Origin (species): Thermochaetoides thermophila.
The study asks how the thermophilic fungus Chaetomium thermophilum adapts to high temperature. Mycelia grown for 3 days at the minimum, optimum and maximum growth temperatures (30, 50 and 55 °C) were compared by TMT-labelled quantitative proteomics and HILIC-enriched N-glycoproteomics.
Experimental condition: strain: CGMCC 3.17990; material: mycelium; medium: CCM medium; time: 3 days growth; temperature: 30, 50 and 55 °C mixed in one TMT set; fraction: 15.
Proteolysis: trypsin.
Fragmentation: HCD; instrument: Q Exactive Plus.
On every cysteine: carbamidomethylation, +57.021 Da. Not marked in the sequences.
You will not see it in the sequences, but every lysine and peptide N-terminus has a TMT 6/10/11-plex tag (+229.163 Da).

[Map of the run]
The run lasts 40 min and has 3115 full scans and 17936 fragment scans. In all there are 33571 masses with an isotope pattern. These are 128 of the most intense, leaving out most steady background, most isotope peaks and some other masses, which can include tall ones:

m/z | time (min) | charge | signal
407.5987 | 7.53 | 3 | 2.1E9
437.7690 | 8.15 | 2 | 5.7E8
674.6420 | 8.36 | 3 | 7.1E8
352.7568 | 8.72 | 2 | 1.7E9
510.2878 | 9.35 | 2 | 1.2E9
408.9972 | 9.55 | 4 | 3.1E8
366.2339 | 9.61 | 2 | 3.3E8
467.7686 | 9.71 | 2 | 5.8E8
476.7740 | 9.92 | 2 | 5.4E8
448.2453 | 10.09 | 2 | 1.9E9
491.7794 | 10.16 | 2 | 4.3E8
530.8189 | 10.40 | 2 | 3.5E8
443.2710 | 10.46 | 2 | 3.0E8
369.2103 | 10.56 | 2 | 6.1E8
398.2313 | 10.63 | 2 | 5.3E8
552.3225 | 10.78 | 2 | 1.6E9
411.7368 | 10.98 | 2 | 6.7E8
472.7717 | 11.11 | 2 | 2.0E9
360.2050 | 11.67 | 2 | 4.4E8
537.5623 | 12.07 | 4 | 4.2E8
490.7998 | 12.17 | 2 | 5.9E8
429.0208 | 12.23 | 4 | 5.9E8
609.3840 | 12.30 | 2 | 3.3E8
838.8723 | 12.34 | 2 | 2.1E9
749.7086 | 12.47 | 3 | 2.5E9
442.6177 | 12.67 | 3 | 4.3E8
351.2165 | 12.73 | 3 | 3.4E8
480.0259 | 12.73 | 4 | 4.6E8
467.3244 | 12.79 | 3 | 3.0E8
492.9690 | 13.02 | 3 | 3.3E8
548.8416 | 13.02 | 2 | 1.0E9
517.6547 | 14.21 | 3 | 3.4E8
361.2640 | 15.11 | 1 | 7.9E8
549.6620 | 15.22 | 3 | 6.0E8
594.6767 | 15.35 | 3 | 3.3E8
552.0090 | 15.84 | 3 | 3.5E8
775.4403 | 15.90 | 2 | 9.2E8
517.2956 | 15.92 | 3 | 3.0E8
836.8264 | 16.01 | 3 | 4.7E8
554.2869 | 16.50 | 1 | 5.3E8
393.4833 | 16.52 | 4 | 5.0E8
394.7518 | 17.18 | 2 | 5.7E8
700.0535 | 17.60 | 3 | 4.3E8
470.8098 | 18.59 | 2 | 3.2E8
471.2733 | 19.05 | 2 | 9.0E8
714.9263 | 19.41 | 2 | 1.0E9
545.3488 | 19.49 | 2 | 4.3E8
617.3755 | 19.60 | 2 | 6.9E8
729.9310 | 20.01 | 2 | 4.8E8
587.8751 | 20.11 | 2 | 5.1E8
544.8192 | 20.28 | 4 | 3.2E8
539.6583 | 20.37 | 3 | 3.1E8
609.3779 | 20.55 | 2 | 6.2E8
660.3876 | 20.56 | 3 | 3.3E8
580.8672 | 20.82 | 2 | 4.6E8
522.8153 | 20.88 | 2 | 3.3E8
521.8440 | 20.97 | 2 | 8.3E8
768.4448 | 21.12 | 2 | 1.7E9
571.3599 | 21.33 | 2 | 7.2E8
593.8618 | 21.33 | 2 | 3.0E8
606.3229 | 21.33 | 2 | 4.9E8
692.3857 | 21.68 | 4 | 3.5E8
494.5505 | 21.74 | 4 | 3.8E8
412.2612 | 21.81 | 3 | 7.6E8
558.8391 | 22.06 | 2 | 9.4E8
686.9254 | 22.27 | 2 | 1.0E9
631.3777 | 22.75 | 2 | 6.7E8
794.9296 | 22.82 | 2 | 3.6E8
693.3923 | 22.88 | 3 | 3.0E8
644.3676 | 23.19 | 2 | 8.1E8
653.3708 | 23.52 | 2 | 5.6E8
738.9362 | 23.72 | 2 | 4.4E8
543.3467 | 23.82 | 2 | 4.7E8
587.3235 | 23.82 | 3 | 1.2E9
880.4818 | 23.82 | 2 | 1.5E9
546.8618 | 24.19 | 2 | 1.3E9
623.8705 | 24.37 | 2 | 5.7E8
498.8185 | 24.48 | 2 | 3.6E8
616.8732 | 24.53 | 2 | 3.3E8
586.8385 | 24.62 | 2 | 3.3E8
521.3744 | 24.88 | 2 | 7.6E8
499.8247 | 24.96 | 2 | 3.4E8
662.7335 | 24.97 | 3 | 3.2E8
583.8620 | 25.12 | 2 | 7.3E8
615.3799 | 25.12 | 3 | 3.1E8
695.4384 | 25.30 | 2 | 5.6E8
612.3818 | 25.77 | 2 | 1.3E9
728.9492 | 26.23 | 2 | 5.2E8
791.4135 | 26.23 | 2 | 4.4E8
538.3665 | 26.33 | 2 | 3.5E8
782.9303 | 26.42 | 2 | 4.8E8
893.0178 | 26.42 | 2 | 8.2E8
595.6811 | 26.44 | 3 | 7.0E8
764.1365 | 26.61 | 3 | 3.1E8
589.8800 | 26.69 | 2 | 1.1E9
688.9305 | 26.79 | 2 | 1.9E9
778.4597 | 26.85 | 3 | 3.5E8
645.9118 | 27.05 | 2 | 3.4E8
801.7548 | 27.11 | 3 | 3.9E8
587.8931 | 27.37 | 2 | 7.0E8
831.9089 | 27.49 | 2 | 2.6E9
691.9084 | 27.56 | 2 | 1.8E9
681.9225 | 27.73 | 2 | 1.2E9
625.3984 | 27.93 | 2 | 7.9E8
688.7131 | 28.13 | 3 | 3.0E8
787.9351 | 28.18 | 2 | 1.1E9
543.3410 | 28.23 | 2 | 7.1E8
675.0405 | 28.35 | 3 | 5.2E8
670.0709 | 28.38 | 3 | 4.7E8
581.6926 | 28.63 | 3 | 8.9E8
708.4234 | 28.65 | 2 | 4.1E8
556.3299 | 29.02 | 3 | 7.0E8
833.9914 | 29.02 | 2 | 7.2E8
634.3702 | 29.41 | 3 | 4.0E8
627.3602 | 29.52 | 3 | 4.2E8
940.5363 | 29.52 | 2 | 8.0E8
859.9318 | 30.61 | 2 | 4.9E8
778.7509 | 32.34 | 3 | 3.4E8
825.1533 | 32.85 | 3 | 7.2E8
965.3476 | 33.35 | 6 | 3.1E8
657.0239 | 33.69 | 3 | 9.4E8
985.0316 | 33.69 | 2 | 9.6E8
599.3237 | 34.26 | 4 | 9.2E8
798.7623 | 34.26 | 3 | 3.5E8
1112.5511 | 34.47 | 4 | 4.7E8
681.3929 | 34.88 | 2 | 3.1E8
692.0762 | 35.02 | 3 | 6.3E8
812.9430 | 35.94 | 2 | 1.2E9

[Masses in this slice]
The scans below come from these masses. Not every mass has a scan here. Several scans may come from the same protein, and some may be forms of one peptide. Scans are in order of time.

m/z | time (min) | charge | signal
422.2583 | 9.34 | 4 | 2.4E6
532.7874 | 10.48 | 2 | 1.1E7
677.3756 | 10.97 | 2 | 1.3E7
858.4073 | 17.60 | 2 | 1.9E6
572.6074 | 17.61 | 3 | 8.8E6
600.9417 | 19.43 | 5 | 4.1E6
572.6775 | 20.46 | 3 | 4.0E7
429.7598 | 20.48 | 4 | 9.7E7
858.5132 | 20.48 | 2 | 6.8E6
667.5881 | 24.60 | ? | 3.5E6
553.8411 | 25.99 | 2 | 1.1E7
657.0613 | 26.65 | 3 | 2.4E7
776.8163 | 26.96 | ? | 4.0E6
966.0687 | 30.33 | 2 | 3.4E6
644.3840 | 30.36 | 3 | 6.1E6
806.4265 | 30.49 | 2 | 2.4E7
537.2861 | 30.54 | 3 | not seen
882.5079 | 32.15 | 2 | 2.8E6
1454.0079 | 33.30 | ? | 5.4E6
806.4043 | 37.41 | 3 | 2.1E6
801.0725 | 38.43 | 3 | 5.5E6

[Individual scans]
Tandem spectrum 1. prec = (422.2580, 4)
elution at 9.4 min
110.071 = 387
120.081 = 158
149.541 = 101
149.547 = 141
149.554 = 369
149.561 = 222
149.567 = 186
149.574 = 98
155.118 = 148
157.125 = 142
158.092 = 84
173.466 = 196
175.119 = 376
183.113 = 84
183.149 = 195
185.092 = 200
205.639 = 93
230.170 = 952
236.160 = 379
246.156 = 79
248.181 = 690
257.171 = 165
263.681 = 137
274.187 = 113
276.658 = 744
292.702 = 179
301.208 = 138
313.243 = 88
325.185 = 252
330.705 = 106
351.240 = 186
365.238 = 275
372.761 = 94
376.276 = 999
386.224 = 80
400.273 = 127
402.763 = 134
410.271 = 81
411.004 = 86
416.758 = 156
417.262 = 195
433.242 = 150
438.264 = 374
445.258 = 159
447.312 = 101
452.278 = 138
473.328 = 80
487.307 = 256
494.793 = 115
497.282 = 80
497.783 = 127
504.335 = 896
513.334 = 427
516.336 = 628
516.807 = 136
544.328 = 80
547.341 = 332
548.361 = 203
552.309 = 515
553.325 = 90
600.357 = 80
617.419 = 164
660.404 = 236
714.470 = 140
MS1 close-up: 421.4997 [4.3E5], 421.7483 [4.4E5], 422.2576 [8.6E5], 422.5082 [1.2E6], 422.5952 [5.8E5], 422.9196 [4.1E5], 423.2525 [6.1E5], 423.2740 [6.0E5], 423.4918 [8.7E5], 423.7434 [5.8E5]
Labelled peaks: none made
Call: unassigned

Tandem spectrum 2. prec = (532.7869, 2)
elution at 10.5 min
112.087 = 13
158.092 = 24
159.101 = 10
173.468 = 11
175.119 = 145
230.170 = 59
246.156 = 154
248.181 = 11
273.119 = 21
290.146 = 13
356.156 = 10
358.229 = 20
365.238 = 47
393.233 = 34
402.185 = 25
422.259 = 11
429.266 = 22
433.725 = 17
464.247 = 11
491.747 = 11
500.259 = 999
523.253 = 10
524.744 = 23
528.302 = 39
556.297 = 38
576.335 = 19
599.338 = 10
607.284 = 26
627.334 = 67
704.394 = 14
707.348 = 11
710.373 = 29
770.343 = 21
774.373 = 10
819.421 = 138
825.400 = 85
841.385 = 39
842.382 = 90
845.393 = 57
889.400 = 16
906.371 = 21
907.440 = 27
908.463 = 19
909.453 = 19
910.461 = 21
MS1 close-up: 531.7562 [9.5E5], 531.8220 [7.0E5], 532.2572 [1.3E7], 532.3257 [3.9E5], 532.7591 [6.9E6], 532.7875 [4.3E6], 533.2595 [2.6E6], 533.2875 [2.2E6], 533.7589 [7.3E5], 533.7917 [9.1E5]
Labelled peaks:
246.156	y2
175.119	y1
819.421	b5
230.170	cleaved tag
158.092	y1-NH3
429.266	b2
358.229	b1
576.335	b3
704.394	b4
112.087	imm(R-NH3)
707.348	y6
Call: QAFQDAR (near certain)
Source protein: mRNA 3'-end-processing protein RNA14 (CTHT_0016880, G0S2D8, Chaetomium thermophilum)

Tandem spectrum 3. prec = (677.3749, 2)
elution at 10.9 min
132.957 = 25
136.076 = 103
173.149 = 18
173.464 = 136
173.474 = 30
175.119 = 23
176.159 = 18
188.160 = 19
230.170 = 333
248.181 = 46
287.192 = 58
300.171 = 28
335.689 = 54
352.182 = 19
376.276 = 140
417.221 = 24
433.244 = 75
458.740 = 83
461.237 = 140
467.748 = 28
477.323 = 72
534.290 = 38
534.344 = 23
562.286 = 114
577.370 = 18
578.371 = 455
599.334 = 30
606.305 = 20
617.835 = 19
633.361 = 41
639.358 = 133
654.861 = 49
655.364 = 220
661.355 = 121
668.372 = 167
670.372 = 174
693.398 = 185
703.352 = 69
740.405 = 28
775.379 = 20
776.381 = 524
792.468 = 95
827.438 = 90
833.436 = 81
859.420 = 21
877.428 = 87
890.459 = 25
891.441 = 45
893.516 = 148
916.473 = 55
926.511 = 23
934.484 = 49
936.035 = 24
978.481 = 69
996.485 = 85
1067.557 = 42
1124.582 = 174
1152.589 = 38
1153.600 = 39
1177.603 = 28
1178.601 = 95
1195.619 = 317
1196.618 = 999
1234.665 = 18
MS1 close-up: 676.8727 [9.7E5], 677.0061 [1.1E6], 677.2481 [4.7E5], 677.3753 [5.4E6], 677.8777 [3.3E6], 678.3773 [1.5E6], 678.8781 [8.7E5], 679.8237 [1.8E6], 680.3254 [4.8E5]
Labelled peaks:
776.381	b5
578.371	y3
230.170	cleaved tag
693.398	y4
668.372	p-H2O(2+)
376.276	y1
661.355	b4
877.428	b6
477.323	y2
978.481	b7
287.192	b1
1067.557	y7
633.361	a4
859.420	b6-H2O
Call: GLNM[+15.9949]DTTK (near certain)
Source protein: Transmembrane GTPase-like protein (CTHT_0026580, G0S6K9, Chaetomium thermophilum)

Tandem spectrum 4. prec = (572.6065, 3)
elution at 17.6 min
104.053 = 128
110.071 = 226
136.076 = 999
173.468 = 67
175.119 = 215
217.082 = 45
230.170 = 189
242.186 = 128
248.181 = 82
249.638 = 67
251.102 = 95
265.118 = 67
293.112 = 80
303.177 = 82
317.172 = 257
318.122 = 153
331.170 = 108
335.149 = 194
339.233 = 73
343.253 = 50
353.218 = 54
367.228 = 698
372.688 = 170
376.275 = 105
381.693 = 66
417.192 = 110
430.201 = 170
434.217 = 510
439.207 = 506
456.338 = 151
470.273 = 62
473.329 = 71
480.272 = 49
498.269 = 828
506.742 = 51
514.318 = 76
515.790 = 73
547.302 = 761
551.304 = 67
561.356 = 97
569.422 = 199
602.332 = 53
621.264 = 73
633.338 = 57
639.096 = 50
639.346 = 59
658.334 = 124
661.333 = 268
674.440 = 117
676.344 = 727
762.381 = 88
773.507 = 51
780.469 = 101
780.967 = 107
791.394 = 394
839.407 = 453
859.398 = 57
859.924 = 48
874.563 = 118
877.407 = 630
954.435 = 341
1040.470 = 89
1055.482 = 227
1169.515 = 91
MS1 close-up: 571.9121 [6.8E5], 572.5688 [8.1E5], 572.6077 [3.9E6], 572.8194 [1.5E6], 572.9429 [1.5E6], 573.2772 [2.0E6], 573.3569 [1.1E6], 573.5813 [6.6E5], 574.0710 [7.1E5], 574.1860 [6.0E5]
Labelled peaks:
136.076	imm(Y)
498.269	b2
547.302	y4
676.344	y5
367.228	b1
877.407	b5
434.217	y3
439.207	b5(2+)
839.407	y6
954.435	y7
661.333	b3
1055.482	y8
110.071	imm(H)
175.119	y1
335.149	y2
230.170	cleaved tag
372.688	b4-H2O(2+)
430.201	b5-H2O(2+)
318.122	y2-NH3
104.053	imm(M)
658.334	y5-H2O
417.192	y3-NH3
331.170	b3(2+)
1169.515	b7
1040.470	b6
762.381	b4
293.112	internal YE
339.233	a1
249.638	b2(2+)
265.118	internal YT
381.693	b4(2+)
470.273	a2
633.338	a3
859.398	b5-H2O
217.082	internal TD
Call: HMYTDYEIVCR (near certain)
Source protein: Sorting nexin-3 (CTHT_0011560, G0S0X3, Chaetomium thermophilum)

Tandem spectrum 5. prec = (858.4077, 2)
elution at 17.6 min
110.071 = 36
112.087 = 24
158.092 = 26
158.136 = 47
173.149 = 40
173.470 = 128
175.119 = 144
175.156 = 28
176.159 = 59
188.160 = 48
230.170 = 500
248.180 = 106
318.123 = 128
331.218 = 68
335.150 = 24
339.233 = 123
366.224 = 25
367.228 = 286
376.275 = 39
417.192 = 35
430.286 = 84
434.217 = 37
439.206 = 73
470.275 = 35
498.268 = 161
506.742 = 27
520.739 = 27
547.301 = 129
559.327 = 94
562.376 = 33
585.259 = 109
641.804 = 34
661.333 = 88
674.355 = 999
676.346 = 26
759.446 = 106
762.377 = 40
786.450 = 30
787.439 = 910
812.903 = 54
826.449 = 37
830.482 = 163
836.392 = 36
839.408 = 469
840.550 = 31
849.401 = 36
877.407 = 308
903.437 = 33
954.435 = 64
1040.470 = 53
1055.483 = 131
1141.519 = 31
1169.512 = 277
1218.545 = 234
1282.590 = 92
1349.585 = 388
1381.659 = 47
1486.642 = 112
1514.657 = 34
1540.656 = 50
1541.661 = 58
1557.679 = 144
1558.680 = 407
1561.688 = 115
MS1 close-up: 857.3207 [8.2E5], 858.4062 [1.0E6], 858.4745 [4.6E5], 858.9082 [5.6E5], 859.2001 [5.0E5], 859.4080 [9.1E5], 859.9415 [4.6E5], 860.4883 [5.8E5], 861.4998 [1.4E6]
The same neutral mass as scan 4, at another charge and at about the same time. The peaks in common include scan 4's y1, y2, y3, y4, y5, y6, y7 and y8.
Labelled peaks:
230.170	cleaved tag
839.408	y6
1349.585	y10
877.407	b5
367.228	b1
1169.512	b7
1218.545	y9
498.268	b2
175.119	y1
1055.483	y8
547.301	y4
318.123	y2-NH3
339.233	a1
585.259	b7(2+)
1282.590	b8
661.333	b3
439.206	b5(2+)
954.435	y7
1040.470	b6
1381.659	b9
762.377	b4
434.217	y3
849.401	p-H2O(2+)
110.071	imm(H)
470.275	a2
417.192	y3-NH3
641.804	b8(2+)
1141.519	a7
520.739	b6(2+)
158.092	y1-NH3
676.346	y5
112.087	imm(R-NH3)
335.150	y2
Call: HMYTDYEIVCR (near certain)
Source protein: Sorting nexin-3 (CTHT_0011560, G0S0X3, Chaetomium thermophilum)

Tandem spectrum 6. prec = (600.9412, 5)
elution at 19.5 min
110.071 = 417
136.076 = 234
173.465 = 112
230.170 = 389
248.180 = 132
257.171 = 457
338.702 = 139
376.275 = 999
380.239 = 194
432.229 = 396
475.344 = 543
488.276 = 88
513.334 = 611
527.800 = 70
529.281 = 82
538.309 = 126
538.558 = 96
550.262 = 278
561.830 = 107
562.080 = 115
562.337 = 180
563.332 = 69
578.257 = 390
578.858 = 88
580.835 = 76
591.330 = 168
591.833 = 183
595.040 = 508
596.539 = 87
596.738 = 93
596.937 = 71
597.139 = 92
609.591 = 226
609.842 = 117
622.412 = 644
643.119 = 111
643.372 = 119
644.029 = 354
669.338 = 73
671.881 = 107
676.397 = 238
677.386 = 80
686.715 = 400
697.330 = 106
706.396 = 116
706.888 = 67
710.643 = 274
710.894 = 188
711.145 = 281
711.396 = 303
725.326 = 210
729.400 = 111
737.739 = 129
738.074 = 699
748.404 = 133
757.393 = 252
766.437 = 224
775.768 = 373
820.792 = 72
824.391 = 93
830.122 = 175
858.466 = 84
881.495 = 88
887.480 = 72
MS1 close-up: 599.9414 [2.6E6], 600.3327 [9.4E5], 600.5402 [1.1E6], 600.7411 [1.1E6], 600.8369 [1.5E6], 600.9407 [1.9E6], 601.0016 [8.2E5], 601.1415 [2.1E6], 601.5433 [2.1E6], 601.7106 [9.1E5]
Labelled peaks:
376.275	y1
738.074	b14(3+)
513.334	y2
257.171	y2(2+)
110.071	imm(H)
686.715	b12(3+)
432.229	b2
230.170	cleaved tag
775.768	b15(3+)
644.029	b11(3+)
757.393	b5
676.397	y3
136.076	imm(Y)
830.122	b16(3+)
338.702	y3(2+)
729.400	b9(2+)
671.881	b8(2+)
529.281	b3
887.480	y11(2+)
527.800	y7-NH3(2+)
Call: SDPLDLKDDKDQPGLYHK (near certain)
Source protein: mRNA 3'-end-processing protein RNA14 (CTHT_0016880, G0S2D8, Chaetomium thermophilum)

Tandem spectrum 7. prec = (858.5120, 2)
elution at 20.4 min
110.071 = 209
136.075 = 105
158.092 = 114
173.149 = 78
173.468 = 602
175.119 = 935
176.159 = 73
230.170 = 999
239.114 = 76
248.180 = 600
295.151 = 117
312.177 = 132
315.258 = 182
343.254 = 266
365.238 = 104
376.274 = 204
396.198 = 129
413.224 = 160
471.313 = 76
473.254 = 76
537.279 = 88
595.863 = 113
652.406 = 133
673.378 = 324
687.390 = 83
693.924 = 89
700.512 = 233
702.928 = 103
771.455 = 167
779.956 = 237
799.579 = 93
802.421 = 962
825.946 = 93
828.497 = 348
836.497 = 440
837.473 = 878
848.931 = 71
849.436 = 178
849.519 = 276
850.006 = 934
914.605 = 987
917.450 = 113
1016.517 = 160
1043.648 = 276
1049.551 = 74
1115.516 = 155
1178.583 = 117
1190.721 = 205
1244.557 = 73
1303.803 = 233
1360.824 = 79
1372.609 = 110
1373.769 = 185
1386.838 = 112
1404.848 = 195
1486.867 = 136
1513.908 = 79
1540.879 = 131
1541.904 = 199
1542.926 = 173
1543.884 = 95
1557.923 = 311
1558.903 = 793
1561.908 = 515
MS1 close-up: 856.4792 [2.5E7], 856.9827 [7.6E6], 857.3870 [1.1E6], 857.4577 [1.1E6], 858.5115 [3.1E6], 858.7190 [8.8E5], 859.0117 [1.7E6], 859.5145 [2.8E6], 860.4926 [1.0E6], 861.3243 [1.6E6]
Labelled peaks:
230.170	cleaved tag
914.605	b4
802.421	y6
175.119	y1
850.006	p-NH3(2+)
673.378	y5
1043.648	b5
343.254	b1
1303.803	b7
700.512	b2
110.071	imm(H)
1190.721	b6
1541.904	b9
1404.848	b8
1373.769	y9
315.258	a1
771.455	b9(2+)
1016.517	y8
413.224	y3
652.406	b7(2+)
312.177	y2
396.198	y3-NH3
295.151	y2-NH3
158.092	y1-NH3
595.863	b6(2+)
917.450	y7
1386.838	b8-H2O
702.928	b8(2+)
799.579	b3
693.924	b8-H2O(2+)
687.390	y9(2+)
1513.908	a9
239.114	internal TH
Call: LKVDEFITHR (near certain)
Source protein: S-(hydroxymethyl)glutathione dehydrogenase (CTHT_0052630, G0SDQ6, Chaetomium thermophilum)

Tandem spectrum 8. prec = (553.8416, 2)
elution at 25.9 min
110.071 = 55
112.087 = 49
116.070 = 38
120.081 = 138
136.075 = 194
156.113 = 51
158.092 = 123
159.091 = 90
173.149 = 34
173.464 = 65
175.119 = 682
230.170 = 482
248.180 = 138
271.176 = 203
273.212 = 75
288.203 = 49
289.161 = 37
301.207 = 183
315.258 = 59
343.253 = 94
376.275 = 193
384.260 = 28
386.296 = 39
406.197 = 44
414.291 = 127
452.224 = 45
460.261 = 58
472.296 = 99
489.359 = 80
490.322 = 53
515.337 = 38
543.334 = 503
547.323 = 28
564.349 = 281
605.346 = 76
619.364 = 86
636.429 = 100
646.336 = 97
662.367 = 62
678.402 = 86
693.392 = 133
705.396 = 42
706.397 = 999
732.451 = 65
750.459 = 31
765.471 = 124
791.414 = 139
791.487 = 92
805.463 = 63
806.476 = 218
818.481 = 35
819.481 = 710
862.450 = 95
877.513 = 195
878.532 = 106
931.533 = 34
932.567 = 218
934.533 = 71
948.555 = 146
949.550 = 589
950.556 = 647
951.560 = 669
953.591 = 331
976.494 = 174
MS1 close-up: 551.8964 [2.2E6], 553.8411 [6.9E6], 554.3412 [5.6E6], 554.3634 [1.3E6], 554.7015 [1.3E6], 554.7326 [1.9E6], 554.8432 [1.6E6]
Labelled peaks:
706.397	b4
819.481	b5
175.119	y1
543.334	b3
230.170	cleaved tag
564.349	y4
806.476	y6
932.567	b6
271.176	y2-NH3
136.075	imm(Y)
301.207	b1
693.392	y5
414.291	b2
158.092	y1-NH3
791.487	a5
678.402	a4
273.212	a1
112.087	imm(R-NH3)
288.203	y2
406.197	internal IEY
386.296	a2
515.337	a3
384.260	y3-NH3
547.323	y4-NH3
Call: AIEYILR (near certain)
Source protein: Acyl carrier protein (CTHT_0050230, G0SBG9, Chaetomium thermophilum)

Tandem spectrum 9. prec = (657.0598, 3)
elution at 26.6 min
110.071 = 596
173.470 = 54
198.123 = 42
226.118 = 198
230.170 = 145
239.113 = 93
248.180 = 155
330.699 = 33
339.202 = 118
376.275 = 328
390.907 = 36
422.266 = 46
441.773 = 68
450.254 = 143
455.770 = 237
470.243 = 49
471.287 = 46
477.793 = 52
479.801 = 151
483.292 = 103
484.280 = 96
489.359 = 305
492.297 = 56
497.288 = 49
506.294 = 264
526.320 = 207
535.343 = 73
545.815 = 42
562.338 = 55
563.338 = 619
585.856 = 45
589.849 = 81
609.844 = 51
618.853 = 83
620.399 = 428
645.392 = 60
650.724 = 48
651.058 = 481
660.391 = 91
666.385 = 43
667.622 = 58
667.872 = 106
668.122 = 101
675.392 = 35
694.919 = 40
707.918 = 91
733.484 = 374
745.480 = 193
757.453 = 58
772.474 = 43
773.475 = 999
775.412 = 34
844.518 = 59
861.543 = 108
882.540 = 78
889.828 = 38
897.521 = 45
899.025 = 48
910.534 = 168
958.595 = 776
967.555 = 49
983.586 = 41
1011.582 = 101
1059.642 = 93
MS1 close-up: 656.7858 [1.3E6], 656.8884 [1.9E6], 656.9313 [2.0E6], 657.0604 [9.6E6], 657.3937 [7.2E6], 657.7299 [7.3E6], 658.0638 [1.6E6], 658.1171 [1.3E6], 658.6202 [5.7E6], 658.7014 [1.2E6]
Labelled peaks:
773.475	b5
958.595	y6
563.338	b3
110.071	imm(H)
651.058	p-H2O(3+)
620.399	y3
733.484	y4
376.275	y1
489.359	y2
506.294	b7(2+)
455.770	b6(2+)
226.118	internal PQ
745.480	a5
910.534	b6
479.801	y6(2+)
230.170	cleaved tag
450.254	b2
339.202	internal PQL
861.543	y5
1011.582	b7
239.113	internal HT
1059.642	y7
660.391	b4
618.853	b9(2+)
589.849	y8-H2O(2+)
882.540	a6
535.343	a3
844.518	y5-NH3
609.844	b9-H2O(2+)
497.288	b7-H2O(2+)
470.243	internal PQLM
471.287	y6-NH3(2+)
666.385	b10-H2O(2+)
198.123	internal PQ-CO
545.815	b8-H2O(2+)
983.586	a7
694.919	y10-H2O(2+)
675.392	b10(2+)
Call: GYIPLHTPQLMLK (near certain)
Source protein: serine--tRNA ligase (CTHT_0028030, G0S7G2, Chaetomium thermophilum)

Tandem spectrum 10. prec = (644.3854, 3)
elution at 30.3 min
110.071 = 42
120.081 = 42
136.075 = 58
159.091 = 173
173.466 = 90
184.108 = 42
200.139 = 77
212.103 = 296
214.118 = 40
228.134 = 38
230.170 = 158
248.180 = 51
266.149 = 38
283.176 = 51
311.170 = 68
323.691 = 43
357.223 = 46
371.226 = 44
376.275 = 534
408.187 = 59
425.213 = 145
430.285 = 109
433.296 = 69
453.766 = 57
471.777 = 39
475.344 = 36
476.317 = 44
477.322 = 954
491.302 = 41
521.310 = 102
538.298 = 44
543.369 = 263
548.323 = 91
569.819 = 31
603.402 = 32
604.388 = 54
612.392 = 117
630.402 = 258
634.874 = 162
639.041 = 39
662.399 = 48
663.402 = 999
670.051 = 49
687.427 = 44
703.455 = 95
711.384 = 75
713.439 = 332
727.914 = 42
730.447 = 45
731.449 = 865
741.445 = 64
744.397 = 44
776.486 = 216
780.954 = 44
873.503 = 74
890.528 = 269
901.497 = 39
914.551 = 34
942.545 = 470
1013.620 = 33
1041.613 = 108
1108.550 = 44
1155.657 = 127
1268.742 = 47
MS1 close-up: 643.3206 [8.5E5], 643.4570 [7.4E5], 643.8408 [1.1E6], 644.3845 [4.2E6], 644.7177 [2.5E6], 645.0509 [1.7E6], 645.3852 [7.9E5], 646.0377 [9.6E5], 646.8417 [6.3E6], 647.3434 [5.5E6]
Labelled peaks:
663.402	y3
477.322	y2
731.449	b5
376.275	y1
942.545	b7
713.439	b5-H2O
212.103	internal PN
890.528	y5
543.369	b3
630.402	b4
776.486	y4
159.091	imm(W)
230.170	cleaved tag
425.213	internal PNVN
1155.657	b9
612.392	b4-H2O
430.285	b2
1041.613	b8
703.455	a5
200.139	internal NL-CO
873.503	y5-NH3
311.170	internal PNV
1268.742	b10
538.298	internal PNVNL
323.691	y3-NH3(2+)
184.108	internal PN-CO
214.118	internal NV
228.134	internal NL
914.551	a7
1013.620	a8
Call: SLISTPNVNLWTK (near certain)
Source protein: mRNA 3'-end-processing protein RNA14 (CTHT_0016880, G0S2D8, Chaetomium thermophilum)

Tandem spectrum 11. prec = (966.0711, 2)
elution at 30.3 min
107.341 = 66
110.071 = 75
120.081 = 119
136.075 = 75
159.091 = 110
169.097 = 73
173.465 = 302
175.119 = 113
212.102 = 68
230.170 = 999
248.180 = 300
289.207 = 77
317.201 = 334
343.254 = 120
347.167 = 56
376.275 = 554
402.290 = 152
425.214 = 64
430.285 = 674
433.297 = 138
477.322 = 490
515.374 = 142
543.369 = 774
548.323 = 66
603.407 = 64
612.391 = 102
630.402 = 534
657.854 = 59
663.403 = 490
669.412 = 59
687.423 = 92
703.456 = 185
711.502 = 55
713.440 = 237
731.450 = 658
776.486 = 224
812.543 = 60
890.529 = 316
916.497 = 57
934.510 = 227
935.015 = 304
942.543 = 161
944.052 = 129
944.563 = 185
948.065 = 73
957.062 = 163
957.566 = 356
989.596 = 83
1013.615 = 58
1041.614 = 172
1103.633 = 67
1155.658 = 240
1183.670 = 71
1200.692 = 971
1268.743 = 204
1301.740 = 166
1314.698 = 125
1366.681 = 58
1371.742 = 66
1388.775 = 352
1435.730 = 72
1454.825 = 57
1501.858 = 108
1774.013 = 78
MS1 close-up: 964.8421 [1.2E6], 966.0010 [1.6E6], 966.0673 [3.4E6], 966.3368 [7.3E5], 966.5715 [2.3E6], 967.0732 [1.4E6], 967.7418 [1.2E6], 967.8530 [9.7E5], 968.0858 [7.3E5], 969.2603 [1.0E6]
Same neutral mass as scan 10, at another charge and at about the same time. Shared peaks include that scan's b8, b9, b10, y1, y2, y3, y4 and y5.
Labelled peaks:
230.170	cleaved tag
1200.692	y8
543.369	b3
430.285	b2
731.450	b5
376.275	y1
630.402	b4
663.403	y3
477.322	y2
957.566	p-NH3(2+)
1388.775	y10
317.201	b1
890.529	y5
1155.658	b9
713.440	b5-H2O
776.486	y4
1268.743	b10
703.456	a5
1041.614	b8
1301.740	y9
957.062	p-H2O(2+)
942.543	b7
402.290	a2
515.374	a3
159.091	imm(W)
1501.858	y11
612.391	b4-H2O
989.596	y6
289.207	a1
1183.670	y8-NH3
212.102	internal PN
1103.633	y7
1371.742	y10-NH3
425.214	internal PNVN
1013.615	a8
1454.825	b11
Call: SLISTPNVNLWTK (near certain)
Source protein: mRNA 3'-end-processing protein RNA14 (CTHT_0016880, G0S2D8, Chaetomium thermophilum)

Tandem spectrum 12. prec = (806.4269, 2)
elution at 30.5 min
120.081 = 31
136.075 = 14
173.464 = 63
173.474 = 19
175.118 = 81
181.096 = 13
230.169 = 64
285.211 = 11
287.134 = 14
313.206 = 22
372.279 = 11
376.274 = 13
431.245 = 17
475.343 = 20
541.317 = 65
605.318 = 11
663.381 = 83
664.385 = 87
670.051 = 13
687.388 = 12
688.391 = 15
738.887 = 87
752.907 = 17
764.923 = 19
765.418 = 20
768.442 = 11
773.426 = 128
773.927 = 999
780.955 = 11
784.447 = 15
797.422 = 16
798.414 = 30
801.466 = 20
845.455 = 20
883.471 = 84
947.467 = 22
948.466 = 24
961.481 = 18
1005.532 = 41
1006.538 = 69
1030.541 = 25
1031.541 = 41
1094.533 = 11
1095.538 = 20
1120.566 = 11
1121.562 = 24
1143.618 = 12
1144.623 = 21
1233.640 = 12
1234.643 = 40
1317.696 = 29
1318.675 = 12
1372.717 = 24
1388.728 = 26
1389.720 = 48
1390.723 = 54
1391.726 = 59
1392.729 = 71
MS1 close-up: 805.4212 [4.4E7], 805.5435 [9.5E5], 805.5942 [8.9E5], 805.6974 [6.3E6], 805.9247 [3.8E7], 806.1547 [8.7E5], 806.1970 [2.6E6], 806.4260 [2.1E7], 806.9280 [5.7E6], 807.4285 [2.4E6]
Labelled peaks:
773.927	p-CH4SO(2+) iso1
773.426	p-CH4SO(2+)
664.385	y5 iso1
883.471	b6-CH4SO
663.381	y5
175.118	y1
1006.538	y8 iso1
541.317	b3-CH4SO
230.169	cleaved tag
1005.532	y8
1031.541	b7-CH4SO iso1
1234.643	y10 iso1
120.081	imm(F)
1030.541	b7-CH4SO
1121.562	y9 iso1
948.466	b6 iso1
947.467	b6
1144.623	b8-CH4SO iso1
1095.538	b7 iso1
287.134	y2-NH3
1143.618	b8-CH4SO
1233.640	y10
605.318	b3
1120.566	y9
768.442	b5-CH4SO
1094.533	b7
Call: M[+15.9949]LDINDFIVER via the M+2 peak (very likely)
Source protein: serine--tRNA ligase (CTHT_0028030, G0S7G2, Chaetomium thermophilum)

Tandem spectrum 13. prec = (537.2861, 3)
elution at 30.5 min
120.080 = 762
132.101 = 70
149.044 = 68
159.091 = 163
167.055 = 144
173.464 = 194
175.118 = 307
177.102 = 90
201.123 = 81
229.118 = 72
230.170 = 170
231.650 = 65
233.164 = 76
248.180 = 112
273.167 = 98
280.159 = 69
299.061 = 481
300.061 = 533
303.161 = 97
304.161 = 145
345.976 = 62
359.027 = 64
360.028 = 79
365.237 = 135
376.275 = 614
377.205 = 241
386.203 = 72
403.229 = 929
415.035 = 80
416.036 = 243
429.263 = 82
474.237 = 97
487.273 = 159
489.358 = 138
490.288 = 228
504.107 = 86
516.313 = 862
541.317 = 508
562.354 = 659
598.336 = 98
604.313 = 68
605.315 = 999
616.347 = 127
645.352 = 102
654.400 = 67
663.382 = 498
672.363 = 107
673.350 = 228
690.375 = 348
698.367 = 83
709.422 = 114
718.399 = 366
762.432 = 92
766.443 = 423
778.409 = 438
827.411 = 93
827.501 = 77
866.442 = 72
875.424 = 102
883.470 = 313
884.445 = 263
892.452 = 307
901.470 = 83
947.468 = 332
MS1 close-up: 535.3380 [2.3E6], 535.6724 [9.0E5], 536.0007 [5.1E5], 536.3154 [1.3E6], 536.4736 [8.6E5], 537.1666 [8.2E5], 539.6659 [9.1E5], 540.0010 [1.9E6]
Labelled peaks:
605.315	b3
403.229	y3
516.313	y4
120.080	imm(F)
541.317	b3-CH4SO
663.382	y5
778.409	y6
718.399	b4
947.468	b6
883.470	b6-CH4SO
175.118	y1
892.452	y7
377.205	b1
490.288	b2
230.170	cleaved tag
304.161	y2
875.424	y7-NH3
201.123	internal LD-CO
229.118	internal LD
386.203	y3-NH3
654.400	b4-CH4SO
Call: M[+15.9949]LDINDFIVER (near certain)
Source protein: serine--tRNA ligase (CTHT_0028030, G0S7G2, Chaetomium thermophilum)

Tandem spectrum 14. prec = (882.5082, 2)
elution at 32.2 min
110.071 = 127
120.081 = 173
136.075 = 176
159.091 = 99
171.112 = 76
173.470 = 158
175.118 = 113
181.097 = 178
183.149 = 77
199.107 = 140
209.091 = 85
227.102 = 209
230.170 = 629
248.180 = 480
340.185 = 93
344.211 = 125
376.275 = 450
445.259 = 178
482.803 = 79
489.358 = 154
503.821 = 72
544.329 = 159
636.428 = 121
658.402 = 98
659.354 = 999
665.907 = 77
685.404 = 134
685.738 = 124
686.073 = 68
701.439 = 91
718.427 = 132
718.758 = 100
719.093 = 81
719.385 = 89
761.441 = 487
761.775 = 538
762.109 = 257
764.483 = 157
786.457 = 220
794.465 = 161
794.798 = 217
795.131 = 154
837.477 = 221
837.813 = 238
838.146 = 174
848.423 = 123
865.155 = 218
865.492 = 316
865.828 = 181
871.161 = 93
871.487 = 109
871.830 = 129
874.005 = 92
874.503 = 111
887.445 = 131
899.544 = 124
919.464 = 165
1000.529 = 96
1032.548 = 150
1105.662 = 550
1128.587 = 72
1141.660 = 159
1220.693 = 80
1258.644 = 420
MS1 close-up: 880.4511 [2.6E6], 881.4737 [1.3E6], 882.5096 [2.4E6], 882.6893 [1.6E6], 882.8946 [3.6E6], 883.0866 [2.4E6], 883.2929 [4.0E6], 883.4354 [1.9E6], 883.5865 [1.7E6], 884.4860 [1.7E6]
Labelled peaks:
659.354	b4
230.170	cleaved tag
1105.662	y7
376.275	y1
445.259	b2
120.081	imm(F)
544.329	b3
764.483	y4
489.358	y2
887.445	b6
344.211	b1
636.428	y3
1000.529	b7
1220.693	y8
1128.587	b8
Call: NTVDPMIQFLK (near certain)
Source protein: Lysophospholipase (CTHT_0060680, G0SF37, Chaetomium thermophilum)

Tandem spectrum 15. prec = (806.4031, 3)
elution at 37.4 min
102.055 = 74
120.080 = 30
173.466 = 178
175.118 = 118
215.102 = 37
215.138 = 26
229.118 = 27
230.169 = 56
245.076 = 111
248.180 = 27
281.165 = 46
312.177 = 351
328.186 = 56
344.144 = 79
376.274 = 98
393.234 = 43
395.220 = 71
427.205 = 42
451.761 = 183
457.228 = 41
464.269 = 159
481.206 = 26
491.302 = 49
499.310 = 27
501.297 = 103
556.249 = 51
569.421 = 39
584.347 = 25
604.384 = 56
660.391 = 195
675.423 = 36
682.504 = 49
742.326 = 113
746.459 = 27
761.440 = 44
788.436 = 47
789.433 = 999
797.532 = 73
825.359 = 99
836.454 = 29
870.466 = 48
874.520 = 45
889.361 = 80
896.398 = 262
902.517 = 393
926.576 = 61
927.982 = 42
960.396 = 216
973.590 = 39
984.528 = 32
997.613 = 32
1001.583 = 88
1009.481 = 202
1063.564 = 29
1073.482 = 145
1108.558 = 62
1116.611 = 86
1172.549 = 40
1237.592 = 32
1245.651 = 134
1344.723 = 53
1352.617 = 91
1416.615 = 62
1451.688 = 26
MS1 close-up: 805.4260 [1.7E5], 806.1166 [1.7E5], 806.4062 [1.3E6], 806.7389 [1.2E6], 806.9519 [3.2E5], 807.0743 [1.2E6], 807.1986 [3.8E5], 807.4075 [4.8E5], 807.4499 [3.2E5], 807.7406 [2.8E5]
Labelled peaks:
789.433	b5
902.517	b6
312.177	y2
896.398	y7-CH4SO
960.396	y7
1009.481	y8-CH4SO
660.391	b4
464.269	b2
1073.482	y8
1245.651	b9
175.118	y1
742.326	y5
245.076	internal DE
825.359	y6-CH4SO
1352.617	y11-CH4SO
1001.583	b7
1116.611	b8
889.361	y6
344.144	internal VDE
102.055	imm(E)
1108.558	y9-CH4SO
1416.615	y11
328.186	internal IVD
230.169	cleaved tag
1344.723	b10
556.249	y4
874.520	a6
761.440	a5
393.234	b1
427.205	y3
457.228	internal EIVD
1172.549	y9
973.590	a7
215.102	internal VD
1237.592	y10-CH4SO
229.118	internal VE
1451.688	y12-CH4SO
Call: YAPVEIVDEVIAM[+15.9949]WEDHR (near certain)
Source protein: serine--tRNA ligase (CTHT_0028030, G0S7G2, Chaetomium thermophilum)

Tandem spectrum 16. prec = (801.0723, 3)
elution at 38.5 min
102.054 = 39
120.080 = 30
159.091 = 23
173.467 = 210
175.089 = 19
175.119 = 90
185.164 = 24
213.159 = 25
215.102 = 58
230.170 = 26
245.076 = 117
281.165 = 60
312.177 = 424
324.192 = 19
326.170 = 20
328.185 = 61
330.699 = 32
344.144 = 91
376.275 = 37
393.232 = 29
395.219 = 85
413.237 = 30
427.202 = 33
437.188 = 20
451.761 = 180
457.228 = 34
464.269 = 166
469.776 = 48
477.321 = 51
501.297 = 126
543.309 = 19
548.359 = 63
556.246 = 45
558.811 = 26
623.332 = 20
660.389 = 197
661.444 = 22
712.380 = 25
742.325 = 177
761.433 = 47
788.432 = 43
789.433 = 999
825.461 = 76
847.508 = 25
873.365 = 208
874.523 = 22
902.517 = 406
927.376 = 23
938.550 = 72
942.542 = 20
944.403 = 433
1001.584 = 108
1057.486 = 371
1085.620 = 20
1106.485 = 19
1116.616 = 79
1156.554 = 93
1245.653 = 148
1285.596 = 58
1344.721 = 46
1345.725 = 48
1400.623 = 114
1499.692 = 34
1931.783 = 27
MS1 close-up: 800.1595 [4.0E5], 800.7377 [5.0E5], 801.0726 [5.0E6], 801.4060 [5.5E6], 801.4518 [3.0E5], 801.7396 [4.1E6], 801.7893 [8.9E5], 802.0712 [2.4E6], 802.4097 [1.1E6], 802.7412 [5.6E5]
Relative to scan 15, this peptide measures about 15.99 Da lighter. Recurring here: that scan's b8, b9, b10, y1, y2, y3, y4 and y5. Moved by the same mass: that scan's y6 to 873.365, y7 to 944.403, y8 to 1057.486, y9 to 1156.554, y11 to 1400.623.
Labelled peaks:
789.433	b5
944.403	y7
312.177	y2
902.517	b6
1057.486	y8
873.365	y6
660.389	b4
742.325	y5
464.269	b2
1245.653	b9
245.076	internal DE
1400.623	y11
1001.584	b7
1156.554	y9
344.144	internal VDE
175.119	y1
1116.616	b8
328.185	internal IVD
215.102	internal VD
1285.596	y10
1345.725	b10 iso1
761.433	a5
1344.721	b10
556.246	y4
102.054	imm(E)
457.228	internal EIVD
1499.692	y12
427.202	y3
413.237	internal EVIA
393.232	b1
230.170	cleaved tag
213.159	internal IV
185.164	internal IV-CO
159.091	imm(W)
927.376	y7-NH3
874.523	a6
326.170	internal PVE
437.188	y6(2+)
543.309	b3-H2O
Call: YAPVEIVDEVIAMWEDHR (near certain)
Source protein: serine--tRNA ligase (CTHT_0028030, G0S7G2, Chaetomium thermophilum)

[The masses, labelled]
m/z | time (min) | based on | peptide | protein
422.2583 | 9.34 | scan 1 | unknown | -
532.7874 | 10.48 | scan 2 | QAFQDAR | mRNA 3'-end-processing protein RNA14 (G0S2D8)
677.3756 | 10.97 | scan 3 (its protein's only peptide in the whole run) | GLNM[+15.9949]DTTK | Transmembrane GTPase-like protein (G0S6K9) (rests on one peptide)
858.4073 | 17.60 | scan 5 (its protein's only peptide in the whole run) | HMYTDYEIVCR | Sorting nexin-3 (G0S0X3) (rests on one peptide)
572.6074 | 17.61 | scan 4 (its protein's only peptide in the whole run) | HMYTDYEIVCR | Sorting nexin-3 (G0S0X3) (rests on one peptide)
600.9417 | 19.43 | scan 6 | SDPLDLKDDKDQPGLYHK | mRNA 3'-end-processing protein RNA14 (G0S2D8)
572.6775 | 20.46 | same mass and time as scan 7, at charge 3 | LKVDEFITHR | S-(hydroxymethyl)glutathione dehydrogenase (G0SDQ6)
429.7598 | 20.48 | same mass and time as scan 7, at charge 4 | LKVDEFITHR | S-(hydroxymethyl)glutathione dehydrogenase (G0SDQ6)
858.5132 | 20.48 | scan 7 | LKVDEFITHR | S-(hydroxymethyl)glutathione dehydrogenase (G0SDQ6)
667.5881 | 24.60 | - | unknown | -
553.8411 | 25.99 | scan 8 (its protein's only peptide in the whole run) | AIEYILR | Acyl carrier protein (G0SBG9) (rests on one peptide)
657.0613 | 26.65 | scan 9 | GYIPLHTPQLMLK | serine--tRNA ligase (G0S7G2)
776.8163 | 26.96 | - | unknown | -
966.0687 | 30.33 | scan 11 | SLISTPNVNLWTK | mRNA 3'-end-processing protein RNA14 (G0S2D8)
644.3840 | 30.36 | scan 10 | SLISTPNVNLWTK | mRNA 3'-end-processing protein RNA14 (G0S2D8)
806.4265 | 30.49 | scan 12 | M[+15.9949]LDINDFIVER via the M+2 peak | serine--tRNA ligase (G0S7G2)
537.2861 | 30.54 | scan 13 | M[+15.9949]LDINDFIVER | serine--tRNA ligase (G0S7G2)
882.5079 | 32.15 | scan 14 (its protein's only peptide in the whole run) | NTVDPMIQFLK | Lysophospholipase (G0SF37) (rests on one peptide)
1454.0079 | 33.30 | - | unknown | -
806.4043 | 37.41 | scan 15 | YAPVEIVDEVIAM[+15.9949]WEDHR | serine--tRNA ligase (G0S7G2)
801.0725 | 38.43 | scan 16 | YAPVEIVDEVIAMWEDHR | serine--tRNA ligase (G0S7G2)

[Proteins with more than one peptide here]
- Scans 2, 6, 10 and 11: 3 peptides of mRNA 3'-end-processing protein RNA14 (CTHT_0016880, G0S2D8, Chaetomium thermophilum). These scans cover residues 235-247, 416-433 and 639-645 of its 1112 residues.
- Scans 9, 12, 13, 15 and 16: 3 peptides of serine--tRNA ligase (CTHT_0028030, G0S7G2, Chaetomium thermophilum). These scans cover residues 1-11, 26-43 and 185-197 of its 439 residues.